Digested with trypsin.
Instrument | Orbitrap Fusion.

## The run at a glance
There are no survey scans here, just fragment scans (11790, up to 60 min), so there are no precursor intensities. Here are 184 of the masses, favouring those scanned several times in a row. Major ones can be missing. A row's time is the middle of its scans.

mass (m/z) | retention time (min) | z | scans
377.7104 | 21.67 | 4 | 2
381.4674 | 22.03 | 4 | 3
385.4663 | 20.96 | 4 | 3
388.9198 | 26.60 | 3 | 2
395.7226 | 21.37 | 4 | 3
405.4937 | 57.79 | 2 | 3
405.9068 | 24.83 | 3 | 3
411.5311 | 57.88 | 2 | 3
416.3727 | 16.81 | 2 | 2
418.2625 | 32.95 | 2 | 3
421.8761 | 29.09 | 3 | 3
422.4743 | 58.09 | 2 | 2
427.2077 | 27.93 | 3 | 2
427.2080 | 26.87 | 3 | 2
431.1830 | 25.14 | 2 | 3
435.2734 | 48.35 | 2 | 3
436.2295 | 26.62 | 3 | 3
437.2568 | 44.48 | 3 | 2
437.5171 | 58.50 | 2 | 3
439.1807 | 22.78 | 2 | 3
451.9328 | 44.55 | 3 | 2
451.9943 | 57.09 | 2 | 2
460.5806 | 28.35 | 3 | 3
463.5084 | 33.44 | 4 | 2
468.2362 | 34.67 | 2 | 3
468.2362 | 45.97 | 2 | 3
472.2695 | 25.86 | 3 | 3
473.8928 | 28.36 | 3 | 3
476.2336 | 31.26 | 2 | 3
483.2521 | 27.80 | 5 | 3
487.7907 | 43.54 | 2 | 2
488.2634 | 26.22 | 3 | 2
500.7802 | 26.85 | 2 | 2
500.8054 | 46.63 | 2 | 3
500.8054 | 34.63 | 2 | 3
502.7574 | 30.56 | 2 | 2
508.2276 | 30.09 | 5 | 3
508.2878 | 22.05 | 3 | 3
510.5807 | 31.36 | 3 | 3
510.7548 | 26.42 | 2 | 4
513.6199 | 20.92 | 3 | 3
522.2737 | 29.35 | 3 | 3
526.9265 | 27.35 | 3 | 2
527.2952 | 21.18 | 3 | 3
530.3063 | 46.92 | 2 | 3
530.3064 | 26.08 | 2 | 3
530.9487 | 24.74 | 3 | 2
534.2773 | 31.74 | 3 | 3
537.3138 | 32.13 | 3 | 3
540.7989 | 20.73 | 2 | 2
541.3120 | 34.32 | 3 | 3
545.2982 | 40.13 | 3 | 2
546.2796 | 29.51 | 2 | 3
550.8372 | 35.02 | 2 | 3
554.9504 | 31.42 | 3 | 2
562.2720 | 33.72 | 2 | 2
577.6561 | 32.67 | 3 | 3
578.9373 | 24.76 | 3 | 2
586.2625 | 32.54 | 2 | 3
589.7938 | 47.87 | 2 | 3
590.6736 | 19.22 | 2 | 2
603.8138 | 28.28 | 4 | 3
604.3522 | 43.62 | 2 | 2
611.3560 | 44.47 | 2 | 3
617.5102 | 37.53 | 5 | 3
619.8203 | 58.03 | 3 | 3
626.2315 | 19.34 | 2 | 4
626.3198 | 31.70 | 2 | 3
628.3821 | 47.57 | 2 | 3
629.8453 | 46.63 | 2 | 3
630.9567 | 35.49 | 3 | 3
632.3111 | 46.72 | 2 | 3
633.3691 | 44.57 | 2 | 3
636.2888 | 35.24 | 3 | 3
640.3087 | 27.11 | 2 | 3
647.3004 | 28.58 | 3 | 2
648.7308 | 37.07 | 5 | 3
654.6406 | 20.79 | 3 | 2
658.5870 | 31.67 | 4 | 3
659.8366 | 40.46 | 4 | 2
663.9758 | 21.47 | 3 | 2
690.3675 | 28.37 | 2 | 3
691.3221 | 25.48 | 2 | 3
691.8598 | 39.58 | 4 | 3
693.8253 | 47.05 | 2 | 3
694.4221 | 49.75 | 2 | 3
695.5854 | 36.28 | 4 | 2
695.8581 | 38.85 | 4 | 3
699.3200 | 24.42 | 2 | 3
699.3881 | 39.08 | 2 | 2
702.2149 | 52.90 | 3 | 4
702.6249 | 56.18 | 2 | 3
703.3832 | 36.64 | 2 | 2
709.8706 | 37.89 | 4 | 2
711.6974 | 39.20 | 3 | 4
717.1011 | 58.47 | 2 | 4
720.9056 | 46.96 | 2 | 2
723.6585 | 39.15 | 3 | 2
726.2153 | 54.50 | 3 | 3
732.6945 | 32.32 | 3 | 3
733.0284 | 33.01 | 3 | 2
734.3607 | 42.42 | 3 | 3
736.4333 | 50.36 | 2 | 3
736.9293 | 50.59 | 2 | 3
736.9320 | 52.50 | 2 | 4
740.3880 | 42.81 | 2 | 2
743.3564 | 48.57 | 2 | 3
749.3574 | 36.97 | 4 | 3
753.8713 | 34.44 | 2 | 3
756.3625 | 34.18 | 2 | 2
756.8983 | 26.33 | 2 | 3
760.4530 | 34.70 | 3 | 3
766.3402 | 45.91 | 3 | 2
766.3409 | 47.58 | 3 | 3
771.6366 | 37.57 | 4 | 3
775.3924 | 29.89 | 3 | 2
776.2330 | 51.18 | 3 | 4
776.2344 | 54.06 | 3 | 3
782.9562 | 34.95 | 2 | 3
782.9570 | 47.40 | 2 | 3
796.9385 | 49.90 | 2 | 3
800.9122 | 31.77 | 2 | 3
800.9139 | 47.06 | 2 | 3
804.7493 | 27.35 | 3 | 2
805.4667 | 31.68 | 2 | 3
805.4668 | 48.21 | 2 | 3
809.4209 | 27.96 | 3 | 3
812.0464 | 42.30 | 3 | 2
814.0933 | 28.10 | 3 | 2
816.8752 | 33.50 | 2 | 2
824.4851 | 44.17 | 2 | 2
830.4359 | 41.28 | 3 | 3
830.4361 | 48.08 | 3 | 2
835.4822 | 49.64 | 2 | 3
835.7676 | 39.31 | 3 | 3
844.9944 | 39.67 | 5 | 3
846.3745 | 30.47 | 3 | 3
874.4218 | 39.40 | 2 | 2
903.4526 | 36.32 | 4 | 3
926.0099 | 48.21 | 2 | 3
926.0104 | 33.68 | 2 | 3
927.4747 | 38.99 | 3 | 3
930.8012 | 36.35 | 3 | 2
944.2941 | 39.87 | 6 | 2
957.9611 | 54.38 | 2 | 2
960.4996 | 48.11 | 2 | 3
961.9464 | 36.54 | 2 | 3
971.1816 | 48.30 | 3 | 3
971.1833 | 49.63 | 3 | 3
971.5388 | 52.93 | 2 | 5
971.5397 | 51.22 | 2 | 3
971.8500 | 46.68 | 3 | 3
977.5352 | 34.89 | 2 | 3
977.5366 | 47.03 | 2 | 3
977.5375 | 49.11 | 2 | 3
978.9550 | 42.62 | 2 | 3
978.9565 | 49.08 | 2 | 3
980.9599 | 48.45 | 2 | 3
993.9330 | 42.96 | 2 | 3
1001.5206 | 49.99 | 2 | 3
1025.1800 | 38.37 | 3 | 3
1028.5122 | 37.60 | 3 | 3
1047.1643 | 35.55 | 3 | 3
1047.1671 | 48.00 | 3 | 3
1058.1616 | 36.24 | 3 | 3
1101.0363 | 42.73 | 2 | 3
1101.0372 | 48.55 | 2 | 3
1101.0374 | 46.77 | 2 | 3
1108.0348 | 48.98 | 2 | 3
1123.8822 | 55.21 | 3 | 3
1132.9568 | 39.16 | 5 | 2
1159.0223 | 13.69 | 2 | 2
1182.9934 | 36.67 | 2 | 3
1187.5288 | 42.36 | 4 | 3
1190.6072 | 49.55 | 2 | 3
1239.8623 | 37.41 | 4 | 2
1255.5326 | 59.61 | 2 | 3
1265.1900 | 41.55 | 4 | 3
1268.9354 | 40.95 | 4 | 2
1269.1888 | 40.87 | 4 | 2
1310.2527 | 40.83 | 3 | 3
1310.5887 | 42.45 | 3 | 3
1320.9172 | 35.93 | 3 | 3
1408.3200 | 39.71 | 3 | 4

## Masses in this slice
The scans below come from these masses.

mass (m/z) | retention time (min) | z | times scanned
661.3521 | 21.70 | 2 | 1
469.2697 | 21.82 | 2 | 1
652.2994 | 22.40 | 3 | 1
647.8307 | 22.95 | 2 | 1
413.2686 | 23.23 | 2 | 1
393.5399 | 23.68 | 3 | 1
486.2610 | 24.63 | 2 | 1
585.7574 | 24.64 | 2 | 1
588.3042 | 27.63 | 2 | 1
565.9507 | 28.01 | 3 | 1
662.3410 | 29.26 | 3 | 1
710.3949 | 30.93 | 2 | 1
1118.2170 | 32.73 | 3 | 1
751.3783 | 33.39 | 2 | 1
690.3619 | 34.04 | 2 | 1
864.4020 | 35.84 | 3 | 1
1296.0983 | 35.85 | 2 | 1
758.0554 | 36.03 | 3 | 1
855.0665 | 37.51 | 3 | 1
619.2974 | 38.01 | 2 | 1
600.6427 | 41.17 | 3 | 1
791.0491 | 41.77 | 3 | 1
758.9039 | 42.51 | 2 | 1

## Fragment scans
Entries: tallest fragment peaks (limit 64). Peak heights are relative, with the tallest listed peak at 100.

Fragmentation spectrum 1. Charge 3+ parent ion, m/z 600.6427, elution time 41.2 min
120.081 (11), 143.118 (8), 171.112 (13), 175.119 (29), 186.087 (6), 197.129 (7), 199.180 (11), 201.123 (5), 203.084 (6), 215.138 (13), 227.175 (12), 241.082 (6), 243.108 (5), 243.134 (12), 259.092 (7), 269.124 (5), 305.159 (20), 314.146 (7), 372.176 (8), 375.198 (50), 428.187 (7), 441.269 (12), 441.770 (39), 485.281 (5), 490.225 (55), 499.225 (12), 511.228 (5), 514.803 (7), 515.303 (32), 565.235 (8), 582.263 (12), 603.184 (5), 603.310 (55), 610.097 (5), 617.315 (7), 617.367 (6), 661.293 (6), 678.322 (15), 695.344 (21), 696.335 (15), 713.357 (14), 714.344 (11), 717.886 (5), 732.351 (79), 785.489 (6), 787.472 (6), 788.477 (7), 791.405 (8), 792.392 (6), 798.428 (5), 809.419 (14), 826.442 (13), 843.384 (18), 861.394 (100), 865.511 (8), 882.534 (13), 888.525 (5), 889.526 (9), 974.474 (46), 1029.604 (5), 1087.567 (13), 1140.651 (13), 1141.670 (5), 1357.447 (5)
Marked peaks:
mz,ion
175.119,y1
375.198,y3
490.225,y4
603.310,y5
732.351,y6
861.394,y7
974.474,y8
1087.567,y9
186.087,b2
314.146,b3
428.187,b4
499.225,b5
713.357,b7
826.442,b8
714.344,y6-18
843.384,y7-18
582.263,b6-18
695.344,b7-18
696.335,b7-17
809.419,b8-17
197.129,int TI-18
199.180,int IL-28
215.138,int TI
227.175,int IL
241.082,int EE-18
243.108,int NQ
243.134,int LE
259.092,int EE
372.176,int LEE
First choice: ANQNATILLEELDAER - 99%

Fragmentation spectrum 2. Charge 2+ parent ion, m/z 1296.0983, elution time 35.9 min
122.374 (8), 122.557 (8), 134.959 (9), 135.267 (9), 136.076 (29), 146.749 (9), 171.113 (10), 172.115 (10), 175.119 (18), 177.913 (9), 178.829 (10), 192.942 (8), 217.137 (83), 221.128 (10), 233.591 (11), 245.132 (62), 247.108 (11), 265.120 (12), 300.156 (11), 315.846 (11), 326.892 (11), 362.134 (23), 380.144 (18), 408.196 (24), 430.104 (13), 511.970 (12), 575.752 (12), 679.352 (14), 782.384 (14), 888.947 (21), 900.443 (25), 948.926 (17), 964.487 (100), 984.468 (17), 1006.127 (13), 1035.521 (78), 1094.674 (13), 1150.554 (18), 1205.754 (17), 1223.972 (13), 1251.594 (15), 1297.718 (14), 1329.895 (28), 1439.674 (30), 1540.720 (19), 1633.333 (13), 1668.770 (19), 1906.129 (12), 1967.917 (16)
Marked peaks:
mz,ion
175.119,y1
679.352,y5
964.487,y8
1035.521,y9
1150.554,y10
1251.594,y11
1439.674,y13
1540.720,y14
1668.770,y16
1967.917,y19
984.468,y19^2
245.132,b2
408.196,b3
217.137,a2
247.108,int YT-18
265.120,int YT
300.156,int PTT
362.134,int YTD-18
380.144,int YTD
136.076,Imm-Y
First choice: MIYTDPTTGATTSTDAPSTNYLNR - 99%

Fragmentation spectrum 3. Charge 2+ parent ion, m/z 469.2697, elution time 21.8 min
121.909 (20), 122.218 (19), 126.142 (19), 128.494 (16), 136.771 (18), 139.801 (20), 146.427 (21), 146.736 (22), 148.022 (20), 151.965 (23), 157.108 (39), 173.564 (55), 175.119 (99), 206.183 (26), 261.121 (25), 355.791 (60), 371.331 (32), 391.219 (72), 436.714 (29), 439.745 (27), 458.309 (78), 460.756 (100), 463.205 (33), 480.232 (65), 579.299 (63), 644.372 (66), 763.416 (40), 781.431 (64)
Marked peaks:
mz,ion
175.119,y1
458.309,y4
644.372,y6
781.431,y7
391.219,y7^2
480.232,b4
579.299,b5
763.416,b7
157.108,y1-18
463.205,b4-17
460.756,parent-17^2
First choice: RHADVIAR - 99%

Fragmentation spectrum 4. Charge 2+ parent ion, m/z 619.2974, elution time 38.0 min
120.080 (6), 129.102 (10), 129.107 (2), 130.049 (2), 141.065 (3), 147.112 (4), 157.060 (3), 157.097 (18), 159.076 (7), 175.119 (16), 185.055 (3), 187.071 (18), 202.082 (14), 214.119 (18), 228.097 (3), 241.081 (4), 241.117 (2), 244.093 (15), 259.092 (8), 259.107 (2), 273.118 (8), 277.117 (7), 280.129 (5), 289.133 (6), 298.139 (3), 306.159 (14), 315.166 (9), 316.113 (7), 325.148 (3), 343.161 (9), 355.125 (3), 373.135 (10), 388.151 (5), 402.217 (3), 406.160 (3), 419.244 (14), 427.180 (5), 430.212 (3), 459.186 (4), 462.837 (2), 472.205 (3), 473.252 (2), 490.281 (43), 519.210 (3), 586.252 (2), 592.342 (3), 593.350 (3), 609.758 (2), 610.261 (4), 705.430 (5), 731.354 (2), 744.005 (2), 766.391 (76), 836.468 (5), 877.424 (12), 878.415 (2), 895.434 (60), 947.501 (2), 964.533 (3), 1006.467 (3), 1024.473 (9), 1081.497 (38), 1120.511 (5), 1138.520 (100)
Marked peaks:
mz,ion
175.119,y1
306.159,y2
419.244,y3
490.281,y4
766.391,y6
895.434,y7
1024.473,y8
1081.497,y9
1138.520,y10
157.097,b2
214.119,b3
343.161,b4
472.205,b5
289.133,y2-17
402.217,y3-17
473.252,y4-17
877.424,y7-18
878.415,y7-17
1006.467,y8-18
1120.511,y10-18
325.148,b4-18
129.102,a2
315.166,a4
159.076,int GE-28
187.071,int GE
241.081,int EE-18
244.093,int GGE
259.092,int EE
259.107,int EF-18
277.117,int EF
316.113,int GEE
373.135,int GGEE
388.151,int EEF-18
406.160,int EEF
120.080,Imm-F
First choice: VGGEEFEALMR - 99%

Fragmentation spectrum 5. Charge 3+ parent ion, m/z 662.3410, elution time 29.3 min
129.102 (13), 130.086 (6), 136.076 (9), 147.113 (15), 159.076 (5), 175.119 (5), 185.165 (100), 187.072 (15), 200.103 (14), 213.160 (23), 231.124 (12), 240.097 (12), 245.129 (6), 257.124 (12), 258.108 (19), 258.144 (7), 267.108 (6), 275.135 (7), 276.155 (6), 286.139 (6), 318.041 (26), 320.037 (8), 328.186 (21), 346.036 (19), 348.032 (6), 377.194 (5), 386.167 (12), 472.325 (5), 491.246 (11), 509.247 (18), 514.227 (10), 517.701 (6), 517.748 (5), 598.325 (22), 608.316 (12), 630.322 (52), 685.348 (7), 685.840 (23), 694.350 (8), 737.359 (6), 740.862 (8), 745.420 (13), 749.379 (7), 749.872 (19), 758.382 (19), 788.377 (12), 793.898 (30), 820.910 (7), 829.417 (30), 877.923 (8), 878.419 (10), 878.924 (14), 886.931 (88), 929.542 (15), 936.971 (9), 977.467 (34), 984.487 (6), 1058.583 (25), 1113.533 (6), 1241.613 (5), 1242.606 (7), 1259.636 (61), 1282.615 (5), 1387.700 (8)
Marked peaks:
mz,ion
147.113,y1
276.155,y2
491.246,y5
788.377,y8
1259.636,y12
630.322,y12^2
1387.700,y13
694.350,y13^2
758.382,y14^2
793.898,y15^2
829.417,y16^2
886.931,y17^2
213.160,b2
328.186,b3
598.325,b6
129.102,y1-18
130.086,y1-17
258.144,y2-18
1242.606,y12-17
685.348,y13-18^2
685.840,y13-17^2
749.379,y14-18^2
749.872,y14-17^2
820.910,y16-17^2
877.923,y17-18^2
878.419,y17-17^2
185.165,a2
159.076,int DA-28
187.072,int DA
200.103,int AQ
257.124,int QQ
258.108,int DAA
286.139,int VDA
386.167,int DAAQ
878.924,y17-17^2+i
First choice: LVDAAQQPAFRPAESGAEK - 99%

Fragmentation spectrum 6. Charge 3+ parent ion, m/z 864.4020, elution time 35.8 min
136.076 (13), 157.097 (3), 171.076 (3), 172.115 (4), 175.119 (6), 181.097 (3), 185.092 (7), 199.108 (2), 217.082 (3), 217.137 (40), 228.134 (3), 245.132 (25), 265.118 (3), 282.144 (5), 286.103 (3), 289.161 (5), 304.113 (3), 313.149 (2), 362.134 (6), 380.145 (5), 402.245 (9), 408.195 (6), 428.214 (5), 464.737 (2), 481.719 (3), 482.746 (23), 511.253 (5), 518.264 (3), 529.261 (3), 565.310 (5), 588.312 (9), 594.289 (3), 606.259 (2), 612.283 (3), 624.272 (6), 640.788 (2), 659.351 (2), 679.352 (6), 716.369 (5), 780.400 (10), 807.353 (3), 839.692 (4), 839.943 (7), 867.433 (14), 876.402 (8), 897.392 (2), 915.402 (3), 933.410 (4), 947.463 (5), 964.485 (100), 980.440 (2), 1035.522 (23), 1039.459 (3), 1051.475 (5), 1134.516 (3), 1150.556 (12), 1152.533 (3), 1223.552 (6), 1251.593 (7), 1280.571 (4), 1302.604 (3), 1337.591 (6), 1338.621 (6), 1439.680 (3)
Same neutral mass as scan 2, at another charge and at about the same time. The peaks in common include that scan's b3, y1, y5, y8, y9, y10, y11 and y13.
Marked peaks:
mz,ion
175.119,y1
289.161,y2
402.245,y3
565.310,y4
679.352,y5
780.400,y6
867.433,y7
964.485,y8
482.746,y8^2
1035.522,y9
518.264,y9^2
1150.556,y10
1251.593,y11
1338.621,y12
1439.680,y13
245.132,b2
408.195,b3
624.272,b5
980.440,b9
1051.475,b10
1152.533,b11
947.463,y8-17
606.259,b5-18
1134.516,b11-18
217.137,a2
157.097,int PS-28
181.097,int PT-18
185.092,int PS
199.108,int PT
217.082,int TD
228.134,int LN
265.118,int YT
286.103,int STD-18
304.113,int STD
362.134,int YTD-18
380.145,int YTD
428.214,int PTTGA
529.261,int PTTGAT
136.076,Imm-Y
First choice: MIYTDPTTGATTSTDAPSTNYLNR - 99%

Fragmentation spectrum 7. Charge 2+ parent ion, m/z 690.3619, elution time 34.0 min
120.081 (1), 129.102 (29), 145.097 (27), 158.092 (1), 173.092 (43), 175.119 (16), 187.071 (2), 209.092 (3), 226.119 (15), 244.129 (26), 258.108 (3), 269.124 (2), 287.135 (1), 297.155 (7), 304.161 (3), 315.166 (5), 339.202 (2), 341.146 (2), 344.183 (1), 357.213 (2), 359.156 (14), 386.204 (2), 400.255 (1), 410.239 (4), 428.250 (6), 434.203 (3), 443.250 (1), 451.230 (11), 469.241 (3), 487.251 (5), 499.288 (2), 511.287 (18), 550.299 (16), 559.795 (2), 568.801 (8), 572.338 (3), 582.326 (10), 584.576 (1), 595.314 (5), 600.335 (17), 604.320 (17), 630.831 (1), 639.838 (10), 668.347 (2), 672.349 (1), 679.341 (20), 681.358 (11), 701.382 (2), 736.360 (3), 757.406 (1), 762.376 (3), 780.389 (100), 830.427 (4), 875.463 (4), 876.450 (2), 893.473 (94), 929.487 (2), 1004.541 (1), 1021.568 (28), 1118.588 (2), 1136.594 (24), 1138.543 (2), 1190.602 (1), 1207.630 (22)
Marked peaks:
mz,ion
175.119,y1
304.161,y2
451.230,y3
550.299,y4
679.341,y5
780.389,y6
893.473,y7
1021.568,y8
511.287,y8^2
1136.594,y9
568.801,y9^2
1207.630,y10
604.320,y10^2
639.838,y11^2
173.092,b2
244.129,b3
359.156,b4
487.251,b5
600.335,b6
701.382,b7
830.427,b8
929.487,b9
158.092,y1-17
287.135,y2-17
434.203,y3-17
762.376,y6-18
875.463,y7-18
876.450,y7-17
1004.541,y8-17
1118.588,y9-18
559.795,y9-18^2
1190.602,y10-17
595.314,y10-18^2
630.831,y11-18^2
226.119,b3-18
341.146,b4-18
469.241,b5-18
582.326,b6-18
145.097,a2
572.338,a6
681.358,parent-18^2
187.071,int AD
258.108,int AAD
315.166,int ADK
344.183,int LTE
357.213,int DKL
386.204,int AADK
428.250,int ADKL
443.250,int LTEV
120.081,Imm-F
First choice: TAADKLTEVFER - 99%

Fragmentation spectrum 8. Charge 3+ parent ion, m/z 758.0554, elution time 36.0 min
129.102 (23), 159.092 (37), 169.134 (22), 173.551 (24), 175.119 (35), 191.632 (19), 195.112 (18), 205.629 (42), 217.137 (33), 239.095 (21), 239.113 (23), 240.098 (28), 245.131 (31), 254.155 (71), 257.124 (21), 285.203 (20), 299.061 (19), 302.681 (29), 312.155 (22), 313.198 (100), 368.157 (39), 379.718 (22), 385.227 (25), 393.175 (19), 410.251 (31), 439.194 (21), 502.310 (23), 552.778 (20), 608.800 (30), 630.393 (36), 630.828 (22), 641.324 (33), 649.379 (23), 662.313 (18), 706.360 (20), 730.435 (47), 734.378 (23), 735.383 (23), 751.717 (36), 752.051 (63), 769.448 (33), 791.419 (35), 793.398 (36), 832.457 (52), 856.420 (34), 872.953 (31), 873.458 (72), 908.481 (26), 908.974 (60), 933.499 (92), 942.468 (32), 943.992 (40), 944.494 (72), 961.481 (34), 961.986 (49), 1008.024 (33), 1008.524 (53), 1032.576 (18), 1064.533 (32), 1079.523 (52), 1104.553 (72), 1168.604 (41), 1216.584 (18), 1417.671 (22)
Marked peaks:
mz,ion
793.398,y6
1104.553,y9
552.778,y9^2
1417.671,y12
313.198,b3
410.251,b4
205.629,b4^2
254.155,b5^2
302.681,b6^2
379.718,b8^2
1168.604,b12
129.102,y1-18
285.203,a3
752.051,parent-18^3
312.155,int PVD
159.092,Imm-W
First choice: RGVPPPPGPPSEPVDWNFAQK - 85%; or other - 15%

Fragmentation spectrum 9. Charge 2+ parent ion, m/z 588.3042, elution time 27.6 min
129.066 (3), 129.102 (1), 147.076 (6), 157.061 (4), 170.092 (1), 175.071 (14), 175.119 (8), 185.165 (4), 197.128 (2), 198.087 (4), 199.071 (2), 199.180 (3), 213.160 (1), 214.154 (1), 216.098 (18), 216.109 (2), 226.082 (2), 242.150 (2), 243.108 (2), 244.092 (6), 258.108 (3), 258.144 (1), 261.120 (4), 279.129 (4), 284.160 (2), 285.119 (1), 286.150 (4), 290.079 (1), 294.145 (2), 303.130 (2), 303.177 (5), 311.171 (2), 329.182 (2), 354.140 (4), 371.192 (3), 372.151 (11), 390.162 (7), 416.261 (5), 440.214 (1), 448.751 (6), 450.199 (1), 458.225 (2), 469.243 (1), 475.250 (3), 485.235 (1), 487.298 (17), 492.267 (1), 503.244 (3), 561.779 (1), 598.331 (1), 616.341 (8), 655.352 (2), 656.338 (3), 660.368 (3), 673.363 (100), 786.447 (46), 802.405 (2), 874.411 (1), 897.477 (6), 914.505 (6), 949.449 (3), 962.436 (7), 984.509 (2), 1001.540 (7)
Marked peaks:
mz,ion
175.119,y1
303.177,y2
416.261,y3
487.298,y4
616.341,y5
673.363,y6
786.447,y7
914.505,y8
1001.540,y9
175.071,b2
390.162,b4
503.244,b5
286.150,y2-17
598.331,y5-18
655.352,y6-18
656.338,y6-17
897.477,y8-17
448.751,y8-18^2
984.509,y9-17
492.267,y9-18^2
157.061,b2-18
244.092,b3-18
372.151,b4-18
485.235,b5-18
147.076,a2
475.250,a5
198.087,int SQ-18
214.154,int QI-28
216.098,int SQ
242.150,int QI
258.108,int GEA
285.119,int SSQ-18
303.130,int SSQ
311.171,int SQI-18
329.182,int SQI
371.192,int IGEA
First choice: SSSQIGEAIQR - 99%

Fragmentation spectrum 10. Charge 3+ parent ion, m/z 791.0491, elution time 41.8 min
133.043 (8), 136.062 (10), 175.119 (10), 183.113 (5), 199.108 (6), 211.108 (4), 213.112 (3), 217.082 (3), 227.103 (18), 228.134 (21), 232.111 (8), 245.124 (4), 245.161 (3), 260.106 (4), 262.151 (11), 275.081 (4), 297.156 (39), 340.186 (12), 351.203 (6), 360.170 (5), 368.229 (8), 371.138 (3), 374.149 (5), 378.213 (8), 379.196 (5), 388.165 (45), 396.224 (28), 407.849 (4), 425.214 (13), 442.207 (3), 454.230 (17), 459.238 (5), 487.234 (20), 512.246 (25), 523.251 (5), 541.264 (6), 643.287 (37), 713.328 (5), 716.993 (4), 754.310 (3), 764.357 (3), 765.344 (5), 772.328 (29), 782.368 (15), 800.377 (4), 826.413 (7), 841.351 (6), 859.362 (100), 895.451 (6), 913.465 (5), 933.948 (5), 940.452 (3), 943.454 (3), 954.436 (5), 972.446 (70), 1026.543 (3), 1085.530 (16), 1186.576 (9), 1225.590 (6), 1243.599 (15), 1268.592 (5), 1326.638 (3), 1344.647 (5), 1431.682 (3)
Marked peaks:
mz,ion
175.119,y1
262.151,y2
425.214,y3
213.112,y3^2
512.246,y4
643.287,y5
772.328,y6
859.362,y7
972.446,y8
1085.530,y9
1186.576,y10
1243.599,y11
1344.647,y12
1431.682,y13
228.134,b2
388.165,b3
487.234,b4
713.328,b6
826.413,b7
940.452,b8
245.124,y2-17
841.351,y7-18
954.436,y8-18
1225.590,y11-18
1326.638,y12-18
764.357,y14-18^2
933.948,y17-18^2
211.108,b2-17
371.138,b3-17
1268.592,b12-18
360.170,a3
459.238,a4
199.108,int PE-28
217.082,int SE
227.103,int PE
232.111,int C(+57.02)V-28
260.106,int C(+57.02)V
275.081,int NC(+57.02)
340.186,int PEL
374.149,int NC(+57.02)V
454.230,int PELN
541.264,int PELNS
133.043,Imm-C(cam)
First choice: LNC(+57.02)VPELNSTGTLLSEMSYSR - 99%

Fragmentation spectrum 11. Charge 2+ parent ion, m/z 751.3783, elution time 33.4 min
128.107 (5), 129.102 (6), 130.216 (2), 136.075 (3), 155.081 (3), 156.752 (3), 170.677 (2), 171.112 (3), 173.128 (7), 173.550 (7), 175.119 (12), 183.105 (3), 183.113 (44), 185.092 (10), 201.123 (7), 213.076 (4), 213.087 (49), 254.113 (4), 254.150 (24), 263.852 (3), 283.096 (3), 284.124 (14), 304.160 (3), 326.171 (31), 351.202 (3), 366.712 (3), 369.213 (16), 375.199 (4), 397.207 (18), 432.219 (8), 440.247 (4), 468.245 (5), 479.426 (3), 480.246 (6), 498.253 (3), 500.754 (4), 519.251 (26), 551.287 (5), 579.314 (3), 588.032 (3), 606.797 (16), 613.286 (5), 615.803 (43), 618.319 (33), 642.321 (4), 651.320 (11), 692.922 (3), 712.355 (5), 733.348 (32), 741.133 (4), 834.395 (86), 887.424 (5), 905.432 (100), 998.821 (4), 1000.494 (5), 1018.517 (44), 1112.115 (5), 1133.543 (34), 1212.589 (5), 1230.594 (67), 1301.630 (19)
Marked peaks:
mz,ion
175.119,y1
304.160,y2
375.199,y3
432.219,y4
519.251,y5
618.319,y6
733.348,y7
834.395,y8
905.432,y9
1018.517,y10
1133.543,y11
1230.594,y12
615.803,y12^2
1301.630,y13
651.320,y13^2
201.123,b2
369.213,b4
887.424,y9-18
500.754,y10-18^2
1212.589,y12-18
606.797,y12-18^2
183.113,b2-18
254.150,b3-18
351.202,b4-18
579.314,b6-18
173.128,a2
185.092,int PD-28
213.087,int PD
284.124,int APD
326.171,int PDL
397.207,int APDL
498.253,int PDLAT
613.286,int PDLATD
First choice: VTAPDLATDVSGAER - 99%

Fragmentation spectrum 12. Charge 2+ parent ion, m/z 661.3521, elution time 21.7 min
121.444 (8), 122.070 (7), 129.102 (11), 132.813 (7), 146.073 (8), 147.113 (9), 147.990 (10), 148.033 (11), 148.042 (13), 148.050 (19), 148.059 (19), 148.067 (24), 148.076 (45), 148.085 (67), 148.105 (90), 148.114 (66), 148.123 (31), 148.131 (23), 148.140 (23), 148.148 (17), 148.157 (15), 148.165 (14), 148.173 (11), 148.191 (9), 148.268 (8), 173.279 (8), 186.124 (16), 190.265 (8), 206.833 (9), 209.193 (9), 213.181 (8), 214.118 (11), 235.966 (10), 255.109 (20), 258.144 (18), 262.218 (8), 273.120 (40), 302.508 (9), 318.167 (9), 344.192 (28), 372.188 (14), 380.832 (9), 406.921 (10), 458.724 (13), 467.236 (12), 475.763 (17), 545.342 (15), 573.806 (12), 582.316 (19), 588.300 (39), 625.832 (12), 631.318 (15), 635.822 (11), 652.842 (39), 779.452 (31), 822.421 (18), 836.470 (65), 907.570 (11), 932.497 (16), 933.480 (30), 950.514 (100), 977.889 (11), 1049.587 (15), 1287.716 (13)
Marked peaks:
mz,ion
147.113,y1
545.342,y4
779.452,y6
836.470,y7
950.514,y8
475.763,y8^2
1049.587,y9
582.316,y10^2
625.832,y11^2
273.120,b3
372.188,b4
467.236,b9^2
588.300,b11^2
129.102,y1-18
258.144,y2-18
932.497,y8-18
573.806,y10-17^2
255.109,b3-18
458.724,b9-17^2
344.192,a4
652.842,parent-17^2
186.124,int NV-28
214.118,int NV
First choice: ASNVNGPHRIEK - 99%

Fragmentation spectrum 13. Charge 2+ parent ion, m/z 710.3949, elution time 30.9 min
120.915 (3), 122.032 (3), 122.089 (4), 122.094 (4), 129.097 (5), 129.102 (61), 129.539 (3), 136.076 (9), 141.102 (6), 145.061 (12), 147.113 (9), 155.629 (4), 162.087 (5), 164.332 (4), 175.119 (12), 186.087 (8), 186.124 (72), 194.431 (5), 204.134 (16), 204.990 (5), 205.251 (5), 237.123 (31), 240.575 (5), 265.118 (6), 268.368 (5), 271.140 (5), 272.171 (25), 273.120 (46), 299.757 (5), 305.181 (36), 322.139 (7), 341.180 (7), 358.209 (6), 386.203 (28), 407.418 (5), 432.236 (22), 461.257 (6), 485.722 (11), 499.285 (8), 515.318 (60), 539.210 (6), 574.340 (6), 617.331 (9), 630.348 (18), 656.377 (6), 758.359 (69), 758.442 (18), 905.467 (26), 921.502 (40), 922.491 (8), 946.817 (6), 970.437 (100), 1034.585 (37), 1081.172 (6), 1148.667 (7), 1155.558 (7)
Marked peaks:
mz,ion
147.113,y1
204.134,y2
305.181,y3
515.318,y5
630.348,y6
758.442,y7
921.502,y8
461.257,y8^2
1034.585,y9
574.340,y10^2
145.061,b2
273.120,b3
386.203,b4
499.285,b5
905.467,b8
129.102,y1-18
186.124,y2-18
358.209,a4
341.180,int KDP
136.076,Imm-Y
First choice: SGQILYKDPITGK - 99%

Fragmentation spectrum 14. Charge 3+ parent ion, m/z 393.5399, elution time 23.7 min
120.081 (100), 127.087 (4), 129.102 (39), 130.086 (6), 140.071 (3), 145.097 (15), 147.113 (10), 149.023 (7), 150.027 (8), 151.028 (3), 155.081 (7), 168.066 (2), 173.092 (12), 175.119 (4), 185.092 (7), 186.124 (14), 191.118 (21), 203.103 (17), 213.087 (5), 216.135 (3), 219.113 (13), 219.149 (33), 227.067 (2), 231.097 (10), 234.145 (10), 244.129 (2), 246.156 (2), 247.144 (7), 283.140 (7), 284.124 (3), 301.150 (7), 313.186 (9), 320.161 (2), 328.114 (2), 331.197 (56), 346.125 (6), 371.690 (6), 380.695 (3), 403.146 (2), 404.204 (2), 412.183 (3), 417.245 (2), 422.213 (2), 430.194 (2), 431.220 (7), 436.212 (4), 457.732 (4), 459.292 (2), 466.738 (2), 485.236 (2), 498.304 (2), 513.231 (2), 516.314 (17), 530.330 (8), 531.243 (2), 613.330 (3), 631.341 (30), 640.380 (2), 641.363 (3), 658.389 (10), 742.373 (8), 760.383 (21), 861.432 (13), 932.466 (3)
Marked peaks:
mz,ion
147.113,y1
234.145,y2
331.197,y3
459.292,y4
516.314,y5
631.341,y6
760.383,y7
380.695,y7^2
861.432,y8
431.220,y8^2
932.466,y9
466.738,y9^2
247.144,b2
129.102,y1-18
130.086,y1-17
216.135,y2-18
313.186,y3-18
498.304,y5-18
613.330,y6-18
742.373,y7-18
371.690,y7-18^2
422.213,y8-18^2
457.732,y9-18^2
219.149,a2
145.097,int AT-28
155.081,int AT-18
173.092,int AT
185.092,int PS
186.124,int GK
191.118,int FA-28
203.103,int TE-28
213.087,int TE-18
219.113,int FA
231.097,int TE
301.150,int DGK
320.161,int FAT
328.114,int TED-18
346.125,int TED
403.146,int TEDG
430.194,int EDGK
120.081,Imm-F
First choice: VFATEDGKPSK - 99%

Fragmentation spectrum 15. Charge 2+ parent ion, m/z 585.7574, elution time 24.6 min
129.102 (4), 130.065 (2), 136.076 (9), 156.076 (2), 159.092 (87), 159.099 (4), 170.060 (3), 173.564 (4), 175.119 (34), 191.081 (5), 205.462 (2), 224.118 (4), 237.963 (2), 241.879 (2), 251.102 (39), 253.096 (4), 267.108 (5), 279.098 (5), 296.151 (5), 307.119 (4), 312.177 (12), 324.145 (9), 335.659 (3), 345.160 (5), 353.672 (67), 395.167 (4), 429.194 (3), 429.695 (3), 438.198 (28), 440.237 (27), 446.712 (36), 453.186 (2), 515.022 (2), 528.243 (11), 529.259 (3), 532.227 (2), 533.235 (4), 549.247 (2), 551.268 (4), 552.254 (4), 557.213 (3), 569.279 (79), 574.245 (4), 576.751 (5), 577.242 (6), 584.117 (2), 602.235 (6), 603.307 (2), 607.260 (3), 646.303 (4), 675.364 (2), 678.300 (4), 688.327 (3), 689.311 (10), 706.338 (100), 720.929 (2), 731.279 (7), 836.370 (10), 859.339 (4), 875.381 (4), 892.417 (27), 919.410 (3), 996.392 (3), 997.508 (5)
Marked peaks:
mz,ion
175.119,y1
312.177,y2
440.237,y3
569.279,y4
706.338,y5
353.672,y5^2
892.417,y6
446.712,y6^2
528.243,y7^2
279.098,b2
602.235,b4
731.279,b5
859.339,b6
996.392,b7
551.268,y4-18
552.254,y4-17
688.327,y5-18
689.311,y5-17
345.160,y5-17^2
438.198,y6-17^2
251.102,a2
574.245,a4
576.751,parent-18^2
577.242,parent-17^2
267.108,int HE
296.151,int WH-28
324.145,int WH
395.167,int HEQ
453.186,int WHE
532.227,int HEQH
136.076,Imm-Y
159.092,Imm-W
First choice: DYWHEQHR - 99%

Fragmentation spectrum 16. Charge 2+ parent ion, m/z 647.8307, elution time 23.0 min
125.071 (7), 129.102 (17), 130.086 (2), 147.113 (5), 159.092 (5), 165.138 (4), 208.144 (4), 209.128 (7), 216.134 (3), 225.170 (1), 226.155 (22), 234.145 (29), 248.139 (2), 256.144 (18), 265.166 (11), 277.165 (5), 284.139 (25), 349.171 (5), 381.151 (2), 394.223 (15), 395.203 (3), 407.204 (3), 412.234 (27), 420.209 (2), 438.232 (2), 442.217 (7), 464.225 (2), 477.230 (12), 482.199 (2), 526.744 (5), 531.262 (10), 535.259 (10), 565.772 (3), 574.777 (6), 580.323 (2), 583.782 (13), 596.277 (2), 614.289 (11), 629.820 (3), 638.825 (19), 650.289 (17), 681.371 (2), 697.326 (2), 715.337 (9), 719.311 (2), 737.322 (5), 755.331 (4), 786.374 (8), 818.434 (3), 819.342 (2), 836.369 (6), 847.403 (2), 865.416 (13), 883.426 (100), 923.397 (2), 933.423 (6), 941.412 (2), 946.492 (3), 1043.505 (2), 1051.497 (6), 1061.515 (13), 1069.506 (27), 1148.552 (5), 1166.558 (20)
Marked peaks:
mz,ion
147.113,y1
234.145,y2
349.171,y3
420.209,y4
477.230,y5
614.289,y6
715.337,y7
786.374,y8
883.426,y9
442.217,y9^2
1069.506,y10
535.259,y10^2
1166.558,y11
583.782,y11^2
226.155,b2
412.234,b3
580.323,b5
681.371,b6
818.434,b7
438.232,b8^2
946.492,b9
1061.515,b10
531.262,b10^2
1148.552,b11
574.777,b11^2
129.102,y1-18
130.086,y1-17
216.134,y2-18
596.277,y6-18
697.326,y7-18
865.416,y9-18
1051.497,y10-18
526.744,y10-17^2
208.144,b2-18
209.128,b2-17
394.223,b3-18
395.203,b3-17
1043.505,b10-18
565.772,b11-18^2
638.825,parent-18^2
256.144,int PW-28
284.139,int PW
381.151,int HGAD
407.204,int PATH
464.225,int PATHG
159.092,Imm-W
First choice: KPWPATHGADSK - 99%

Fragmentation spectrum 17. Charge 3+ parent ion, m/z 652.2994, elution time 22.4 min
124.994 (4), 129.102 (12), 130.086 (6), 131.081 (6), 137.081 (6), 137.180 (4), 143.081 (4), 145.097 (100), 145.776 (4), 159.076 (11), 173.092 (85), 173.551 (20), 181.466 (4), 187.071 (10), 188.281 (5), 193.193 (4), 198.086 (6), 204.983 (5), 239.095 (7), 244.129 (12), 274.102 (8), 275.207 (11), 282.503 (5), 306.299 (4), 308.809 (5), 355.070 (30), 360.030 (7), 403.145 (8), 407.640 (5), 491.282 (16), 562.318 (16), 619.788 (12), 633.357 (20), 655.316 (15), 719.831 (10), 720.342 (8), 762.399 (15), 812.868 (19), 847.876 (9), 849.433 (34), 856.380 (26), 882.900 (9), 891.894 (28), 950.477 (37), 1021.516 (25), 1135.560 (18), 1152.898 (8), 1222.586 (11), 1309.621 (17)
Marked peaks:
mz,ion
275.207,y2
491.282,y4
562.318,y5
633.357,y6
762.399,y7
849.433,y8
950.477,y9
1021.516,y10
1135.560,y11
1222.586,y12
1309.621,y13
655.316,y13^2
719.831,y14^2
812.868,y16^2
856.380,y17^2
891.894,y18^2
173.092,b2
244.129,b3
129.102,y1-18
130.086,y1-17
847.876,y17-17^2
882.900,y18-18^2
145.097,a2
131.081,int AS-28
143.081,int AA
159.076,int AS
187.071,int GE
274.102,int SGE
403.145,int SGEE
First choice: TAASGEESSNATSEAASEKK - 99%

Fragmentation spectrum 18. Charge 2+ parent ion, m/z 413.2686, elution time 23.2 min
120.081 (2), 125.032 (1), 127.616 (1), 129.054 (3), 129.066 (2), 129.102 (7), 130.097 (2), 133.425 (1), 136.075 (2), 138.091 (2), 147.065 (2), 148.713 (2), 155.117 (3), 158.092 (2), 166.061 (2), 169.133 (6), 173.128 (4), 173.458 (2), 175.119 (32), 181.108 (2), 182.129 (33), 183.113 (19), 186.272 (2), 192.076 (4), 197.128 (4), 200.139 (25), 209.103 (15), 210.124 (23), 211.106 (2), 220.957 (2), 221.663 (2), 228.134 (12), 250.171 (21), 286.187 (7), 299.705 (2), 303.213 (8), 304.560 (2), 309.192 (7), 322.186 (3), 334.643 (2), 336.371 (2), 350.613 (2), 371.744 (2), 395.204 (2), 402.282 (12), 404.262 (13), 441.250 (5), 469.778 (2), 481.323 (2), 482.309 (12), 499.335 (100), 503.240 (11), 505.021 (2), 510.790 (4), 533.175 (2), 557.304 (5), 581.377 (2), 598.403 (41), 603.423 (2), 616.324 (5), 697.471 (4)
Marked peaks:
mz,ion
175.119,y1
303.213,y2
402.282,y3
499.335,y4
250.171,y4^2
598.403,y5
299.705,y5^2
697.471,y6
228.134,b2
158.092,y1-17
286.187,y2-17
481.323,y4-18
482.309,y4-17
581.377,y5-17
210.124,b2-18
211.106,b2-17
309.192,b3-18
200.139,a2
404.262,parent-18^2
169.133,int VP-28
197.128,int VP
First choice: QVVPVKR - 99%

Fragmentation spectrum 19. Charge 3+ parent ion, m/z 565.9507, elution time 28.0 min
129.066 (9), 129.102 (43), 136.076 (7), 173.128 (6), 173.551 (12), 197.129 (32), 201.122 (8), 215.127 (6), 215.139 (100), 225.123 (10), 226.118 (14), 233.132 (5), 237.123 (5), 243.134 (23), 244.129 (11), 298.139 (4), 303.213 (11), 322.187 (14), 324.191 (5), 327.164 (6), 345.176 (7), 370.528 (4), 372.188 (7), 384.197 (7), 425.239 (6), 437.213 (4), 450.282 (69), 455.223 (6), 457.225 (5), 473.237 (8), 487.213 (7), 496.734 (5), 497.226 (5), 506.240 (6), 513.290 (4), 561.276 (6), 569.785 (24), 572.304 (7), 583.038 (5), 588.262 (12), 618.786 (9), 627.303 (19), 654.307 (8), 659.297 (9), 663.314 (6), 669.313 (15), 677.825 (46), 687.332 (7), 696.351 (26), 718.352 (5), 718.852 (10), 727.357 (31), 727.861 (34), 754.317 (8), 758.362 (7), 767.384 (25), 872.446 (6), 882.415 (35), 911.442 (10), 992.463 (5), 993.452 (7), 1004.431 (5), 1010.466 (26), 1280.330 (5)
Marked peaks:
mz,ion
303.213,y2
450.282,y3
696.351,y5
767.384,y6
384.197,y6^2
882.415,y7
1010.466,y8
569.785,y9^2
627.303,y10^2
677.825,y11^2
727.357,y12^2
243.134,b2
129.102,y1-18
992.463,y8-18
993.452,y8-17
496.734,y8-18^2
497.226,y8-17^2
561.276,y9-17^2
618.786,y10-17^2
669.313,y11-17^2
718.352,y12-18^2
718.852,y12-17^2
225.123,b2-18
324.191,b3-18
425.239,b4-18
911.442,b8-18
215.139,a2
173.128,int VT-28
201.122,int VT
244.129,int DK
327.164,int TDK-18
345.176,int TDK
372.188,int DKQ
473.237,int TDKQ
487.213,int DKQD
727.861,y12^2+i
First choice: EIVTDKQDAMDFRK - 99%

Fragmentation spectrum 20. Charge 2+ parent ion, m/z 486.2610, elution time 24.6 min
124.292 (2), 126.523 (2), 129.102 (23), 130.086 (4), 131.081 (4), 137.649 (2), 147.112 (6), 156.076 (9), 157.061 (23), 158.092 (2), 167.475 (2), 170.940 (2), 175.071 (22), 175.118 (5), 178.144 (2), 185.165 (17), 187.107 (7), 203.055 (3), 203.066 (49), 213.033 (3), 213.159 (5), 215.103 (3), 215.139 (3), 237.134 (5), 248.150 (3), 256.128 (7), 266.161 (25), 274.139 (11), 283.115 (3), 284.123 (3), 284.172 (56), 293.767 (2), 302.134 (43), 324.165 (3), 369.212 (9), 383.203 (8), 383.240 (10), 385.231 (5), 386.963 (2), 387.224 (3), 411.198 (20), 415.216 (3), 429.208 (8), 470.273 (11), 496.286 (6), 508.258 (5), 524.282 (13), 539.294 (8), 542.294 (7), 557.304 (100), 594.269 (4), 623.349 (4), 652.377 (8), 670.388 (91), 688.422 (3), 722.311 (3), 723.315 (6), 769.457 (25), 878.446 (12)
Marked peaks:
mz,ion
147.112,y1
284.172,y2
383.240,y3
470.273,y4
557.304,y5
670.388,y6
769.457,y7
385.231,y7^2
203.066,b2
302.134,b3
415.216,b4
129.102,y1-18
130.086,y1-17
266.161,y2-18
539.294,y5-18
652.377,y6-18
284.123,b3-18
175.071,a2
274.139,a3
387.224,a4
185.165,int VI-28
187.107,int SV
213.159,int VI
215.103,int DV
237.134,int VH
324.165,int SVH
411.198,int SSVH
First choice: SDVISSVHK - 99%

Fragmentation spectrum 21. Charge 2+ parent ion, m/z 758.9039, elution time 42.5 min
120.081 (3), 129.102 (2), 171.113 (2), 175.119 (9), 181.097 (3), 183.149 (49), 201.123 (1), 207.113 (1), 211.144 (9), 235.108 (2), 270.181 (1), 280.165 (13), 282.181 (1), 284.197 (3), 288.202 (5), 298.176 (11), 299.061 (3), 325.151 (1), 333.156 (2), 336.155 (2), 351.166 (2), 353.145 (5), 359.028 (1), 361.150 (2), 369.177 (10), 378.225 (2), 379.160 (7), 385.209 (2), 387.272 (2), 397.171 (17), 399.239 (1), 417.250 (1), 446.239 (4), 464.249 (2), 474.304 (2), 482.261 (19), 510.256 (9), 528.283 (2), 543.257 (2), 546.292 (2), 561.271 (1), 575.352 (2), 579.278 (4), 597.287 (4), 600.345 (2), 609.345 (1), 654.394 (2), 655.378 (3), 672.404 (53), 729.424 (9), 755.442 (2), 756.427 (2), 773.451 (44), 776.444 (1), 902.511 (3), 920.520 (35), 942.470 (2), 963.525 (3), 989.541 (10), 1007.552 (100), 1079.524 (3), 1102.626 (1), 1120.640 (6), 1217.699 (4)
Marked peaks:
mz,ion
175.119,y1
288.202,y2
387.272,y3
474.304,y4
575.352,y5
672.404,y6
773.451,y7
920.520,y8
1007.552,y9
1120.640,y10
1217.699,y11
609.345,y11^2
397.171,b4
510.256,b5
597.287,b6
654.394,y6-18
655.378,y6-17
755.442,y7-18
756.427,y7-17
378.225,y7-18^2
902.511,y8-18
989.541,y9-18
1102.626,y10-18
600.345,y11-18^2
379.160,b4-18
579.278,b6-18
369.177,a4
482.261,a5
183.149,int PI-28
201.123,int IS
207.113,int SF-28
211.144,int PI
235.108,int SF
280.165,int PIS-18
298.176,int PIS
336.155,int SFT
385.209,int PTSV
546.292,int PISFT
120.081,Imm-F
First choice: (-17.03)-QSTPISFTPTSVLR - 99%

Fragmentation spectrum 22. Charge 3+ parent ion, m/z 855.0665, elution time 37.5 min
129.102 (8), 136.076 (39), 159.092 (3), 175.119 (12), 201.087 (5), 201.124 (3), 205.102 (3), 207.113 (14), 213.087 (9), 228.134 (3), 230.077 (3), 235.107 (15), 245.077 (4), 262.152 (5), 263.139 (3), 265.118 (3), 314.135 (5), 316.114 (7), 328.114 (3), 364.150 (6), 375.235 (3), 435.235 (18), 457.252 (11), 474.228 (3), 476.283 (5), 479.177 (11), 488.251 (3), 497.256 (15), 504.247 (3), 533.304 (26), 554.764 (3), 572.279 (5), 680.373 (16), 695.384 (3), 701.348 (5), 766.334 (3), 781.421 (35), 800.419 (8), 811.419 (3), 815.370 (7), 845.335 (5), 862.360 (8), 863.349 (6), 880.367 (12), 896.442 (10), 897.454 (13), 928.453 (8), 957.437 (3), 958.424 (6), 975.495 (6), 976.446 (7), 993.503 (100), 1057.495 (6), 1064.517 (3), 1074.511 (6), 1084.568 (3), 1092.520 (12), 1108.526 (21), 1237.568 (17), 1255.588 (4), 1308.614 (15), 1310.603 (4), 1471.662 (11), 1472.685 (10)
Marked peaks:
mz,ion
175.119,y1
262.152,y2
375.235,y3
476.283,y4
533.304,y5
680.373,y6
781.421,y7
896.442,y8
993.503,y9
497.256,y9^2
1108.526,y10
554.764,y10^2
1237.568,y11
1308.614,y12
1471.662,y13
880.367,b7
1092.520,b9
1255.588,b10
975.495,y9-18
488.251,y9-18^2
504.247,b4-18
862.360,b7-18
863.349,b7-17
1074.511,b9-18
265.118,a2
201.087,int AE
201.124,int LS
207.113,int YA-28
213.087,int DP
228.134,int NL
230.077,int DN
235.107,int YA
245.077,int ED
263.139,int VY
314.135,int PDT
316.114,int AED
328.114,int DPD
364.150,int YAE
479.177,int YAED
136.076,Imm-Y
First choice: EYKTEDNLVYAEDPDTFGTLSR - 99%

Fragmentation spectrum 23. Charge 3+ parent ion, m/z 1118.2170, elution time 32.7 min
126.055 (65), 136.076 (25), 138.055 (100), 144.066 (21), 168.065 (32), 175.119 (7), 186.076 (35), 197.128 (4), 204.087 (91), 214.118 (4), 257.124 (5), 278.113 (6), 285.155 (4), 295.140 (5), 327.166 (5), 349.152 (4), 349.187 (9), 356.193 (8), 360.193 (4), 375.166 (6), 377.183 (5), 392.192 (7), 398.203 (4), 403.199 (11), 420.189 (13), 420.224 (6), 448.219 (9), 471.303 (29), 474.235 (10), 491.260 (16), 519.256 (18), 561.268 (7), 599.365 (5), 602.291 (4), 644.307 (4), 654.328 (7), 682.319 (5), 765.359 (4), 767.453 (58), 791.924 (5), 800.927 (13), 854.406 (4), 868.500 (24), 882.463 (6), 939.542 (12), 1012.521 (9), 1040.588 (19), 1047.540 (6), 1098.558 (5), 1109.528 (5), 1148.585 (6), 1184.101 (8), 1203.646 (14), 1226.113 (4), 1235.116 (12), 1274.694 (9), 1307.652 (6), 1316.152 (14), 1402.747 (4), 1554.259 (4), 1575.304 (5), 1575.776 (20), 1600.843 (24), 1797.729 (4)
Marked peaks:
mz,ion
175.119,y1
471.303,y4
599.365,y5
767.453,y7
868.500,y8
939.542,y9
1040.588,y10
1203.646,y11
1274.694,y12
1402.747,y13
1600.843,y15
800.927,y15^2
882.463,y16^2
1047.540,y20^2
1148.585,y22^2
1184.101,y23^2
1316.152,y25^2
420.189,b5
519.256,b6
682.319,b7
854.406,b9
791.924,y15-18^2
1226.113,y24-17^2
1307.652,y25-17^2
765.359,b8-18
1109.528,b12-18
392.192,a5
491.260,a6
654.328,a7
138.055,HexNAc fragment
144.066,HexNAc fragment
168.065,HexNAc-2H2O
186.076,HexNAc-H2O
204.087,HexNAc
1575.304,Y0^2
214.118,int GGV
278.113,int YGG
327.166,int PTQ
349.152,int AYGG
377.183,int YGGV
398.203,int PTQA
561.268,int PTQAY
136.076,Imm-Y
First choice: AAYGGVYTATTAATSYPTQAYTATPAQPAKR with O-linked sugar of composition HexNAc1 (+203.079 Da); the site is not settled - 90%

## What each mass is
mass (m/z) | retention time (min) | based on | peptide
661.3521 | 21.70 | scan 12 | ASNVNGPHRIEK
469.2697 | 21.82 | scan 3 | RHADVIAR
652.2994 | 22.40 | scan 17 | TAASGEESSNATSEAASEKK
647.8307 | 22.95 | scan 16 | KPWPATHGADSK
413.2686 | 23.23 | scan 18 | QVVPVKR
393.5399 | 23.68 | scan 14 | VFATEDGKPSK
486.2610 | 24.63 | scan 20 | SDVISSVHK
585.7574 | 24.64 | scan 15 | DYWHEQHR
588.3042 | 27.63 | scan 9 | SSSQIGEAIQR
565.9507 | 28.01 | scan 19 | EIVTDKQDAMDFRK
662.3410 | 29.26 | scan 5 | LVDAAQQPAFRPAESGAEK
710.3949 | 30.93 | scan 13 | SGQILYKDPITGK
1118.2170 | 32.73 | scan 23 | AAYGGVYTATTAATSYPTQAYTATPAQPAKR with O-linked sugar of composition HexNAc1 (+203.079 Da); the site is not settled
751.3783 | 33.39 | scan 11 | VTAPDLATDVSGAER
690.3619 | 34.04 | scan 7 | TAADKLTEVFER
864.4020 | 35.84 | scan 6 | MIYTDPTTGATTSTDAPSTNYLNR
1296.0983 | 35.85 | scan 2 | MIYTDPTTGATTSTDAPSTNYLNR
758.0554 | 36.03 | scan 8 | RGVPPPPGPPSEPVDWNFAQK
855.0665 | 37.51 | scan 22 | EYKTEDNLVYAEDPDTFGTLSR
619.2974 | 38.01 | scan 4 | VGGEEFEALMR
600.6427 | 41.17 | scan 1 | ANQNATILLEELDAER
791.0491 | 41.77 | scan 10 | LNC(+57.02)VPELNSTGTLLSEMSYSR
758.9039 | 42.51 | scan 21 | (-17.03)-QSTPISFTPTSVLR